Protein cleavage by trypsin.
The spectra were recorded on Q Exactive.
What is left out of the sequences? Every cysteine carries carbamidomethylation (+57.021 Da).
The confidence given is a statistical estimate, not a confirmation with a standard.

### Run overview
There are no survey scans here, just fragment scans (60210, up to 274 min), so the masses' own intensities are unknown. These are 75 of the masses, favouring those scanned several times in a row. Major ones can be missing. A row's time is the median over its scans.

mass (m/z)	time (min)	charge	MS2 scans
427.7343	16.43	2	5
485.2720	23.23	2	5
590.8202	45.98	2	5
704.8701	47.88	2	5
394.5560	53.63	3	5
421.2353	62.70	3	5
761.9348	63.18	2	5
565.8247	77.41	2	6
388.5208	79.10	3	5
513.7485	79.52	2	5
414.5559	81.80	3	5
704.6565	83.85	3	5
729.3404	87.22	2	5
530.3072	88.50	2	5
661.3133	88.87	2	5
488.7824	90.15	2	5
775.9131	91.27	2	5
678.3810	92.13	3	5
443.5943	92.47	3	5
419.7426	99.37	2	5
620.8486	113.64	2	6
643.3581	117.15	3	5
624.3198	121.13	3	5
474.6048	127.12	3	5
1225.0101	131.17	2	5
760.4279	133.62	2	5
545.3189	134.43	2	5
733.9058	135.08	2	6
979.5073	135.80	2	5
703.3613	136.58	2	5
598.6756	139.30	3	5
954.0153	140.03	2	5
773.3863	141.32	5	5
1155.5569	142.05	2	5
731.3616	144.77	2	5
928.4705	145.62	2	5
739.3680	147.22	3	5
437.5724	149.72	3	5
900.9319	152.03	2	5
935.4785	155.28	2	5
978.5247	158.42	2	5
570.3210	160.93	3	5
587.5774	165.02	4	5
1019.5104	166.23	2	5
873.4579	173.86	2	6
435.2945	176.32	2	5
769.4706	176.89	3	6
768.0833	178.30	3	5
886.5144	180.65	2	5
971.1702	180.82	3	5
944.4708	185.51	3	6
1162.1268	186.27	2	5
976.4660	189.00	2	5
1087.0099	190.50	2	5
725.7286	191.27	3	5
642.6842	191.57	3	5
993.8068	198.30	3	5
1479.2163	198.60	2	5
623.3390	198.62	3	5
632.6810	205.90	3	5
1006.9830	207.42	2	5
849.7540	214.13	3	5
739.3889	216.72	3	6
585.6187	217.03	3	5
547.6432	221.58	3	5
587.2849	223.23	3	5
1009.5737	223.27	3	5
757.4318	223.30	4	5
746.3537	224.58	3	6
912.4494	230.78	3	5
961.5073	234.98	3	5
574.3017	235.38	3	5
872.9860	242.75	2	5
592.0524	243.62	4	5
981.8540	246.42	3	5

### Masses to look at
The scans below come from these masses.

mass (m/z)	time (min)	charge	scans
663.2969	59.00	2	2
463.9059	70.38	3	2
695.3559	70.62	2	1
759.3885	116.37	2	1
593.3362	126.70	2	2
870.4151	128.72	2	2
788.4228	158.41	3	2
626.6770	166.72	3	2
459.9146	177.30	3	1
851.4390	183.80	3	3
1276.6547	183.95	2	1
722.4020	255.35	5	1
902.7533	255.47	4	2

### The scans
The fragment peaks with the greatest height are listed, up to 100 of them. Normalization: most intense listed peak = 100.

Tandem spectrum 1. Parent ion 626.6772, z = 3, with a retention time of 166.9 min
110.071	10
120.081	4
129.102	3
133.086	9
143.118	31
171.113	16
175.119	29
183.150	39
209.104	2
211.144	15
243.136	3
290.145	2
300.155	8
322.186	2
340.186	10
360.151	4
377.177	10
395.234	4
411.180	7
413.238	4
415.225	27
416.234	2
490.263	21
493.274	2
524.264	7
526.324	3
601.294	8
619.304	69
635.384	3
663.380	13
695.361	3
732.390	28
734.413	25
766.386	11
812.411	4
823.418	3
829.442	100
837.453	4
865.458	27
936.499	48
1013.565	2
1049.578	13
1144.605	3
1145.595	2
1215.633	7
Proposed sequence: AVE[Methyl]VLHAMAIPIELSDR
ID confidence: toss-up, 45%
Also possible: nothing close
Matched peaks:
- 110.071: H immonium
- 143.118: a2
- 171.113: b2
- 175.119: y1
- 183.150: internal IP-CO
- 209.104: internal HA
- 211.144: internal IP
- 243.136: internal VE[Methyl]
- 290.145: y2
- 322.186: internal LHA
- 340.186: internal PIE
- 360.151: y3-NH3
- 377.177: y3
- 395.234: b4-H2O
- 411.180: internal HAMA
- 413.238: b4
- 415.225: y7++
- 490.263: y4
- 493.274: internal E[Methyl]VLH
- 526.324: b5
- 601.294: y5-H2O
- 619.304: y5
- 635.384: a6
- 663.380: b6
- 732.390: y6
- 734.413: b7
- 812.411: y7-NH3
- 829.442: y7
- 865.458: b8
- 936.499: b9
- 1013.565: y9
- 1049.578: b10
- 1144.605: y10
- 1215.633: y11

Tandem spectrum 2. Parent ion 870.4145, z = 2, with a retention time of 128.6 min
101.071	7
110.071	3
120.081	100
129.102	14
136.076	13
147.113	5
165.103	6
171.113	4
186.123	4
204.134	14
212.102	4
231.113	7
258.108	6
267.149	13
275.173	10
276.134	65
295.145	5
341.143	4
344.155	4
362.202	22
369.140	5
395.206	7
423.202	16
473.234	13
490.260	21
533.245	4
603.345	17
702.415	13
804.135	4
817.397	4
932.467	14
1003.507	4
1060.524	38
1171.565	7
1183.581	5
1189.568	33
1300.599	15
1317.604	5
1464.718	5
Proposed sequence: GAFFQEGADDVIQSAGK
ID confidence: near certain, 99%
Also possible: nothing close
Matched peaks:
- 101.071: a2
- 120.081: F immonium
- 129.102: y1-H2O
- 147.113: y1
- 186.123: y2-H2O
- 204.134: y2
- 258.108: internal QE
- 267.149: internal FF-CO
- 275.173: y3
- 276.134: b3
- 295.145: internal FF
- 344.155: internal QSAG
- 362.202: y4
- 395.206: a4
- 423.202: b4
- 473.234: y5-NH3
- 490.260: y5
- 533.245: b5-H2O
- 603.345: y6
- 702.415: y7
- 932.467: y9
- 1003.507: y10
- 1060.524: y11
- 1171.565: y12-H2O
- 1189.568: y12
- 1300.599: y13-NH3

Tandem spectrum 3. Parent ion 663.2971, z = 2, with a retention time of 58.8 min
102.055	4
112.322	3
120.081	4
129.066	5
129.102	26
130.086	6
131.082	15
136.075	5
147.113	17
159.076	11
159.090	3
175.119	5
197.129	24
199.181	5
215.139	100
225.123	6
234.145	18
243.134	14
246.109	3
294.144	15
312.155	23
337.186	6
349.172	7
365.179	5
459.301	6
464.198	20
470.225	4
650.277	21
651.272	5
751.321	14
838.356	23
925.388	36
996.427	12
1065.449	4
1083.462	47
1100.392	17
Proposed sequence: EISASSTWDDSK
ID confidence: near certain, 99%
Also possible: nothing close
Matched peaks:
- 102.055: a1
- 129.102: y1-H2O
- 130.086: y1-NH3
- 131.082: internal SA-CO
- 147.113: y1
- 159.076: internal SA
- 159.090: W immonium
- 215.139: a2
- 225.123: b2-H2O
- 234.145: y2
- 243.134: b2
- 246.109: internal SAS
- 312.155: b3-H2O
- 349.172: y3
- 464.198: y4
- 470.225: b5-H2O
- 650.277: y5
- 751.321: y6
- 838.356: y7
- 925.388: y8
- 996.427: y9
- 1065.449: y10-H2O
- 1083.462: y10

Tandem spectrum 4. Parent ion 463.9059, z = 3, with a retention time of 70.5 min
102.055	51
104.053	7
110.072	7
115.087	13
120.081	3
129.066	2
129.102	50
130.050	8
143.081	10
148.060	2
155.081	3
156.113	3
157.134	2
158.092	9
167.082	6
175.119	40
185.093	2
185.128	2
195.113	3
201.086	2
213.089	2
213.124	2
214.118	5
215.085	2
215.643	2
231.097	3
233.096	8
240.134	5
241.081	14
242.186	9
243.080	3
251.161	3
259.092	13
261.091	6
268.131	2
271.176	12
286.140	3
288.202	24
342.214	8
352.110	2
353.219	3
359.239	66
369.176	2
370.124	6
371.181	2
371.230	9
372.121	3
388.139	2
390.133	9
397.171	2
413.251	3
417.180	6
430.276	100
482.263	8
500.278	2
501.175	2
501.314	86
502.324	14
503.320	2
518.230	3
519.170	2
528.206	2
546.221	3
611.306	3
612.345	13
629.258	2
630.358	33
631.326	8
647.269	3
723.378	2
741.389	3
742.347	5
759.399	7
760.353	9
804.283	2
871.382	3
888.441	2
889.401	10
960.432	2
Proposed sequence: LKEMEEEAAALR
ID confidence: very likely, 95%
Also possible: nothing close
Matched peaks:
- 102.055: E immonium
- 104.053: M immonium
- 115.087: internal AA-CO
- 143.081: internal AA
- 157.134: internal AL-CO
- 158.092: y1-NH3
- 175.119: y1
- 185.128: internal AL
- 201.086: internal EA
- 214.118: internal AAA
- 215.643: y4++
- 231.097: internal EE-CO
- 233.096: internal EM-CO
- 241.081: internal EE-H2O
- 242.186: b2
- 243.080: internal EM-H2O
- 251.161: y5++
- 259.092: internal EE
- 261.091: internal EM
- 271.176: y2-NH3
- 288.202: y2
- 342.214: y3-NH3
- 353.219: b3-H2O
- 359.239: y3
- 371.230: b3
- 372.121: internal EME-H2O
- 390.133: internal EME
- 413.251: y4-NH3
- 430.276: y4
- 501.314: y5
- 518.230: internal KEME
- 612.345: y6-H2O
- 630.358: y6
- 741.389: y7-H2O
- 742.347: b6-H2O
- 759.399: y7
- 760.353: b6
- 871.382: b7-H2O
- 888.441: y8
- 889.401: b7
- 960.432: b8

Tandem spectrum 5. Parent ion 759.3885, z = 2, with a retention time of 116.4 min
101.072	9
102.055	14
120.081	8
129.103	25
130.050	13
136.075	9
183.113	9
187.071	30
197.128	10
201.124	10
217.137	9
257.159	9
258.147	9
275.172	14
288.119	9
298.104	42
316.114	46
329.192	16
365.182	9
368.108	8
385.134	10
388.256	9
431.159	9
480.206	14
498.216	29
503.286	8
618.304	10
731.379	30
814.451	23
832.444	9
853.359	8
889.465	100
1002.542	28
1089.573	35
Proposed sequence: EGELSIGTIDDIQK
ID confidence: near certain, 99%
Also possible: nothing close
Matched peaks:
- 101.072: Q immonium
- 102.055: a1
- 129.103: y1-H2O
- 183.113: internal LS-H2O
- 187.071: b2
- 201.124: internal LS
- 257.159: y2-H2O
- 258.147: y2-NH3
- 275.172: y2
- 288.119: a3
- 298.104: b3-H2O
- 316.114: b3
- 388.256: y3
- 498.216: b5-H2O
- 503.286: y4
- 618.304: y5
- 731.379: y6
- 832.444: y7
- 889.465: y8
- 1002.542: y9
- 1089.573: y10

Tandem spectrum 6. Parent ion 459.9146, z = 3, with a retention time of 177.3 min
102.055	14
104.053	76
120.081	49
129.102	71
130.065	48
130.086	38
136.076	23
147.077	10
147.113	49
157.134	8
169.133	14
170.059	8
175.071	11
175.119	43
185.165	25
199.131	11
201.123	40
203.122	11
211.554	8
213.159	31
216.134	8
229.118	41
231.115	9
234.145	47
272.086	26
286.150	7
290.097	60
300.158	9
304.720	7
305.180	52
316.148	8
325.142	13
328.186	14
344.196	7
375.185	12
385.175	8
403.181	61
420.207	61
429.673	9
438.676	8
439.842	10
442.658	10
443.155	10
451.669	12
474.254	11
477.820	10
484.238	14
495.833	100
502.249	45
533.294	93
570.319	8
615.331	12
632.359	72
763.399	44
Proposed sequence: SSDLVLMVLDASK
ID confidence: near certain, 99%
Also possible: nothing close
Matched peaks:
- 104.053: M immonium
- 129.102: y1-H2O
- 130.086: y1-NH3
- 147.077: a2
- 147.113: y1
- 175.071: b2
- 185.165: internal LV-CO
- 201.123: internal DL-CO
- 203.122: internal MV-CO
- 213.159: internal LV
- 216.134: y2-H2O
- 229.118: internal DL
- 231.115: internal MV
- 234.145: y2
- 272.086: b3-H2O
- 290.097: b3
- 305.180: y3
- 316.148: internal SDL
- 328.186: internal DLV
- 375.185: a4
- 385.175: b4-H2O
- 403.181: b4
- 420.207: y4
- 474.254: a5
- 484.238: b5-H2O
- 502.249: b5
- 533.294: y5
- 615.331: b6
- 632.359: y6
- 763.399: y7

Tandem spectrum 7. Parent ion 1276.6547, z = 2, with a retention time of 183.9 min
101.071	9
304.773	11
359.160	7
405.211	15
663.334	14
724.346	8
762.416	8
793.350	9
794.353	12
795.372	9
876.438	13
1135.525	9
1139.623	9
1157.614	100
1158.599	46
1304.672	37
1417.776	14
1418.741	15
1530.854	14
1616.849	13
Proposed sequence: LYQMQETGALLFPAINVNDSVTK
ID confidence: very likely, 90%
Also possible: nothing close
Matched peaks:
- 101.071: Q immonium
- 405.211: b3
- 663.334: y6
- 793.350: b6
- 876.438: y8
- 1135.525: b10
- 1139.623: y11-H2O
- 1157.614: y11
- 1304.672: y12
- 1417.776: y13
- 1530.854: y14

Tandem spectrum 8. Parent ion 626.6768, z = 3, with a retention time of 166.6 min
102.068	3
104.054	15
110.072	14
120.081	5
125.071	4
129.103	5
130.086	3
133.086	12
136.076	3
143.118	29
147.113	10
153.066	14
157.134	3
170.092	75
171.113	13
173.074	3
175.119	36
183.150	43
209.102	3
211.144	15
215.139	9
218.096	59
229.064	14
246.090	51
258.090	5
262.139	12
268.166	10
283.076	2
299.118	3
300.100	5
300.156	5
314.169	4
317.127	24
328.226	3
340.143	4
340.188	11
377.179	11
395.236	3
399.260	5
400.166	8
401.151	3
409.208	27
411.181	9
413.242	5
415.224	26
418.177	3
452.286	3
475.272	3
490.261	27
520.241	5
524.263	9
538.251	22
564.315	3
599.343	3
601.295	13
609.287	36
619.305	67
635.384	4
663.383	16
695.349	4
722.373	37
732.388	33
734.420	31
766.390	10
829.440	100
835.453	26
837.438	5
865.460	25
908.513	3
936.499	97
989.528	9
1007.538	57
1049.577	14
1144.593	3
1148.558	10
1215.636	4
Proposed sequence: AVE[Methyl]VLHAMAIPIELSDR
ID confidence: very likely, 85%
Also possible: nothing close
Matched peaks:
- 104.054: M immonium
- 110.072: H immonium
- 143.118: a2
- 171.113: b2
- 175.119: y1
- 183.150: internal IP-CO
- 209.102: internal HA
- 211.144: internal IP
- 314.169: b3
- 340.143: internal HAM
- 340.188: internal PIE
- 377.179: y3
- 411.181: internal HAMA
- 413.242: b4
- 415.224: y7++
- 490.261: y4
- 601.295: y5-H2O
- 619.305: y5
- 635.384: a6
- 663.383: b6
- 732.388: y6
- 734.420: b7
- 829.440: y7
- 865.460: b8
- 936.499: b9
- 1049.577: b10
- 1144.593: y10
- 1215.636: y11

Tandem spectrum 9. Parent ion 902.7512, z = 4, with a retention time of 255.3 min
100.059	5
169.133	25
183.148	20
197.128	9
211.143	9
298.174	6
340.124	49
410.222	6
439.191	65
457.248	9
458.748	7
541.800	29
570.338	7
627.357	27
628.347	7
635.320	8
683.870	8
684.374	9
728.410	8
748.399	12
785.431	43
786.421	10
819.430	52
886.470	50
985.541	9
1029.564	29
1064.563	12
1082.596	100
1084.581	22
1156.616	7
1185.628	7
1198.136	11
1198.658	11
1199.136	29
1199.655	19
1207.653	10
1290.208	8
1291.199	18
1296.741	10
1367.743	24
Proposed sequence: DSHVPVLAPLPIGFAVFMVHLATIPVTGTGINPAR
ID confidence: near certain, 99%
Also possible: nothing close
Matched peaks:
- 169.133: internal VP-CO
- 183.148: internal PL-CO
- 197.128: internal VP
- 211.143: internal PL
- 298.174: internal PVT
- 340.124: b3
- 410.222: b8++
- 439.191: b4
- 457.248: y4
- 458.748: b9++
- 541.800: y11++
- 570.338: y5
- 627.357: y6
- 635.320: b6
- 684.374: y14++
- 728.410: y7
- 748.399: b7
- 785.431: y8
- 819.430: b8
- 886.470: y9
- 985.541: y10
- 1029.564: b10
- 1064.563: b20++
- 1082.596: y11
- 1156.616: b22++
- 1198.136: b23-H2O++
- 1290.208: y25++
- 1296.741: b13
- 1367.743: y14

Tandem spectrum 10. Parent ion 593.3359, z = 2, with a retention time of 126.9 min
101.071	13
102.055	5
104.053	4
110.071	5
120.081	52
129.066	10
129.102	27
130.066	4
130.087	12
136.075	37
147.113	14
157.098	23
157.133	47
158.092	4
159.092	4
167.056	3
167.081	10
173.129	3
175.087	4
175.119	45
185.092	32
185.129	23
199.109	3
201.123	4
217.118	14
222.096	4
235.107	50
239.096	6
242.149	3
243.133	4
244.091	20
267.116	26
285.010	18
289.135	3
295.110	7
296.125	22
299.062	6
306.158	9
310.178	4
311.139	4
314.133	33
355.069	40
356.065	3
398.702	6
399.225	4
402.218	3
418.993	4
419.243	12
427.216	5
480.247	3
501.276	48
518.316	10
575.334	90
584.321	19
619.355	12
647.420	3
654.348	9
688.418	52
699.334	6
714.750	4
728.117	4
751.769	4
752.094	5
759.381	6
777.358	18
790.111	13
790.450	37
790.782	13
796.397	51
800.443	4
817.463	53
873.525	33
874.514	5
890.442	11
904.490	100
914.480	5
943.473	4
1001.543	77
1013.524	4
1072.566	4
Proposed sequence: IAPSELGVLMR
ID confidence: near certain, 99%
Also possible: nothing close
Matched peaks:
- 102.055: E immonium
- 104.053: M immonium
- 129.102: internal GV-CO
- 157.098: internal GV
- 157.133: a2
- 158.092: y1-NH3
- 167.081: internal PS-H2O
- 175.119: y1
- 185.092: internal PS
- 185.129: b2
- 243.133: internal EL
- 289.135: y2-NH3
- 296.125: internal PSE-H2O
- 306.158: y2
- 314.133: internal PSE
- 399.225: internal ELGV
- 402.218: y3-NH3
- 419.243: y3
- 427.216: internal PSEL
- 480.247: b5-H2O
- 501.276: y9++
- 518.316: y4
- 575.334: y5
- 688.418: y6
- 817.463: y7
- 904.490: y8
- 1001.543: y9

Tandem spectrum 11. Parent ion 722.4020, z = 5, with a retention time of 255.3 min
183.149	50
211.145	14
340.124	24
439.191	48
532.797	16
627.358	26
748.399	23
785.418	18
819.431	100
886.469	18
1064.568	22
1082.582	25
The same neutral mass as scan 9, at another charge and at about the same time. Shared peaks include that scan's b4, b7, b8, b20++, y6, y8, y9 and y11.
Proposed sequence: DSHVPVLAPLPIGFAVFMVHLATIPVTGTGINPAR
ID confidence: very likely, 90%
Also possible: nothing close
Matched peaks:
- 340.124: b3
- 439.191: b4
- 532.797: y11-H2O++
- 627.358: y6
- 748.399: b7
- 785.418: y8
- 819.431: b8
- 886.469: y9
- 1064.568: b20++
- 1082.582: y11

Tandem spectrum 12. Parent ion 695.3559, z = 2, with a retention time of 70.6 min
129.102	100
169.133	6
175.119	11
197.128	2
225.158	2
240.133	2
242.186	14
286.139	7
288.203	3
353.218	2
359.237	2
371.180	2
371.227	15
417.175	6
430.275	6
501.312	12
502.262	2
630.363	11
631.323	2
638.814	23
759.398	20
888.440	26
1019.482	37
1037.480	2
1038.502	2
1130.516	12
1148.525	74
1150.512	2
Same neutral mass as scan 4, at another charge and at about the same time. Shared peaks include scan 4's y1, y2, y3, y4, y5, y6, y7 and y8.
Proposed sequence: LKEMEEEAAALR
ID confidence: near certain, 99%
Also possible: nothing close
Matched peaks:
- 175.119: y1
- 225.158: b2-NH3
- 242.186: b2
- 288.203: y2
- 353.218: b3-H2O
- 359.237: y3
- 371.227: b3
- 430.275: y4
- 501.312: y5
- 502.262: b4
- 630.363: y6
- 638.814: y11++
- 759.398: y7
- 888.440: y8
- 1019.482: y9
- 1130.516: y10-H2O
- 1148.525: y10

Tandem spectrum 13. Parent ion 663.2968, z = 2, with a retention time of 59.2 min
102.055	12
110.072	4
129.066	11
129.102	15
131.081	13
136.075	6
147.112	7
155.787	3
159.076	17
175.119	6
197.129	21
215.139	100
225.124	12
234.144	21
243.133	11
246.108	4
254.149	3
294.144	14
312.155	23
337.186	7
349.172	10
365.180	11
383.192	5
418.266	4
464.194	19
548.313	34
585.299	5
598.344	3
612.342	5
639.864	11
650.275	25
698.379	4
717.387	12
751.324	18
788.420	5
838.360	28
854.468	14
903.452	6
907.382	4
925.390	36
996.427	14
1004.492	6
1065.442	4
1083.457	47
The same precursor as scan 3 and at about the same time. Recurring here: scan 3's y3, y4, y5, y6, y7, y8, y9 and y10.
Proposed sequence: EISASSTWDDSK
ID confidence: near certain, 99%
Also possible: nothing close
Matched peaks:
- 102.055: a1
- 129.102: y1-H2O
- 131.081: internal SA-CO
- 147.112: y1
- 159.076: internal SA
- 215.139: a2
- 225.124: b2-H2O
- 234.144: y2
- 243.133: b2
- 246.108: internal SAS
- 312.155: b3-H2O
- 349.172: y3
- 383.192: b4-H2O
- 464.194: y4
- 650.275: y5
- 751.324: y6
- 838.360: y7
- 907.382: y8-H2O
- 925.390: y8
- 996.427: y9
- 1065.442: y10-H2O
- 1083.457: y10

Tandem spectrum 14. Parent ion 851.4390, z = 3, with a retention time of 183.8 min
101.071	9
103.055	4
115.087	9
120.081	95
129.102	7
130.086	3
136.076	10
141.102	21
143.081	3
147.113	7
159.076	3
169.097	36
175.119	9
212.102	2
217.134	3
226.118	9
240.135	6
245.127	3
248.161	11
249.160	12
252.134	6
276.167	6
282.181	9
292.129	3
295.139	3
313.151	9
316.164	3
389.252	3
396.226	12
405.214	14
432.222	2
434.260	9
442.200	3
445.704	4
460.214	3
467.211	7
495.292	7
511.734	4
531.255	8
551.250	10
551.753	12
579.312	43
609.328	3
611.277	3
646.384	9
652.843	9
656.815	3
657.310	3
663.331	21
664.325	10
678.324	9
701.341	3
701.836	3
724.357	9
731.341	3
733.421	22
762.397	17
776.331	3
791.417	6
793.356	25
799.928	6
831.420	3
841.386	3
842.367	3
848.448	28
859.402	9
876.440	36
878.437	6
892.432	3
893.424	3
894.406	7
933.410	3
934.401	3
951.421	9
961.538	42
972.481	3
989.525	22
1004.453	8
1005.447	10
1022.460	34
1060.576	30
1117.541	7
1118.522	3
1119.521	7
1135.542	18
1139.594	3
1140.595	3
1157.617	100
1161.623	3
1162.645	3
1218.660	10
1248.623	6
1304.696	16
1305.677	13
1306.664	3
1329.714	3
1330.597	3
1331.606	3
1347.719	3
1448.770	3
The same neutral mass as scan 7, in a different charge state and at about the same time. Shared peaks include scan 7's b3, b6, b10, y6, y8, y11 and y12.
Proposed sequence: LYQMQETGALLFPAINVNDSVTK
ID confidence: near certain, 99%
Also possible: nothing close
Matched peaks:
- 101.071: Q immonium
- 120.081: F immonium
- 129.102: y1-H2O
- 130.086: y1-NH3
- 136.076: Y immonium
- 141.102: internal PA-CO
- 147.113: y1
- 159.076: internal TG
- 169.097: internal PA
- 217.134: internal FP-CO
- 245.127: internal FP
- 248.161: y2
- 249.160: a2
- 282.181: internal PAI
- 292.129: internal YQ
- 316.164: internal FPA
- 396.226: internal PAIN
- 405.214: b3
- 434.260: y4
- 495.292: internal PAINV
- 579.312: y11++
- 652.843: y12++
- 663.331: y6
- 762.397: y7
- 776.331: b6-NH3
- 793.356: b6
- 876.440: y8
- 894.406: b7
- 933.410: b8-H2O
- 934.401: b8-NH3
- 951.421: b8
- 989.525: y9
- 1004.453: b9-H2O
- 1005.447: b9-NH3
- 1022.460: b9
- 1060.576: y10
- 1117.541: b10-H2O
- 1118.522: b10-NH3
- 1135.542: b10
- 1139.594: y11-H2O
- 1140.595: y11-NH3
- 1157.617: y11
- 1248.623: b11
- 1304.696: y12

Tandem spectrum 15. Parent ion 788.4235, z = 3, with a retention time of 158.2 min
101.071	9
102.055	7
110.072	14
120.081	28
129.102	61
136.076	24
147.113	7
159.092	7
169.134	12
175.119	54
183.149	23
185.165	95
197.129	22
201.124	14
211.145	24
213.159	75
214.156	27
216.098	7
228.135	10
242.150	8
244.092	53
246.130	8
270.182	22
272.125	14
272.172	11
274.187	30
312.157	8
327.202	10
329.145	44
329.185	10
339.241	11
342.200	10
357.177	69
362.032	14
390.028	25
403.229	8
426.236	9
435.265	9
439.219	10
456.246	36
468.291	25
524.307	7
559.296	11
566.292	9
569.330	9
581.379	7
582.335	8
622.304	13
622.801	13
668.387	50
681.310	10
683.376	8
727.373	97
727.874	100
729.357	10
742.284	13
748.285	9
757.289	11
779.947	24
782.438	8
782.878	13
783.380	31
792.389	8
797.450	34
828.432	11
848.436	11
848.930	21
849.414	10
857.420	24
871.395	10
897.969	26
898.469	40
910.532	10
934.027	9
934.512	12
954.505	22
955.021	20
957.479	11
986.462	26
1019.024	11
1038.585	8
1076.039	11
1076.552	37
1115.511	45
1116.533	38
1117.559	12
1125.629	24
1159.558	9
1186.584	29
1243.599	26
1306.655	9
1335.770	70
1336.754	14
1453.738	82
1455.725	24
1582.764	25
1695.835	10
Proposed sequence: VLNELVLEPLKEEQYYEVR
ID confidence: near certain, 99%
Also possible: nothing close
Matched peaks:
- 101.071: Q immonium
- 102.055: E immonium
- 136.076: Y immonium
- 175.119: y1
- 183.149: internal PL-CO
- 185.165: a2
- 211.145: internal PL
- 213.159: b2
- 216.098: internal NE-CO
- 228.135: internal LN
- 244.092: internal NE
- 274.187: y2
- 327.202: b3
- 339.241: internal PLK
- 342.200: internal ELV
- 357.177: internal LNE
- 403.229: y3
- 439.219: b4-NH3
- 456.246: b4
- 566.292: y4
- 569.330: b5
- 622.304: y9++
- 622.801: y9++ M+1
- 668.387: b6
- 727.373: y11++
- 727.874: y11++ M+1
- 729.357: y5
- 782.878: y12-H2O++
- 783.380: y12-NH3++
- 848.436: y13++
- 857.420: y6
- 897.969: y14++
- 898.469: y14++ M+1
- 910.532: b8
- 954.505: y15++
- 986.462: y7
- 1019.024: y16++
- 1076.039: y17++
- 1115.511: y8
- 1243.599: y9
- 1453.738: y11
- 1582.764: y12
- 1695.835: y13

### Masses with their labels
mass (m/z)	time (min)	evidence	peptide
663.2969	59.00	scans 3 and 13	EISASSTWDDSK
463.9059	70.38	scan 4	LKEMEEEAAALR
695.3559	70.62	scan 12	LKEMEEEAAALR
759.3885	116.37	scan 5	EGELSIGTIDDIQK
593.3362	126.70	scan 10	IAPSELGVLMR
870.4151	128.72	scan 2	GAFFQEGADDVIQSAGK
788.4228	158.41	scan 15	VLNELVLEPLKEEQYYEVR
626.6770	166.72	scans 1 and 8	AVE[Methyl]VLHAMAIPIELSDR
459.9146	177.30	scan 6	SSDLVLMVLDASK
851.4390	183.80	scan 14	LYQMQETGALLFPAINVNDSVTK
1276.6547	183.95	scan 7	LYQMQETGALLFPAINVNDSVTK
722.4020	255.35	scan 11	DSHVPVLAPLPIGFAVFMVHLATIPVTGTGINPAR
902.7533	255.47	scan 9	DSHVPVLAPLPIGFAVFMVHLATIPVTGTGINPAR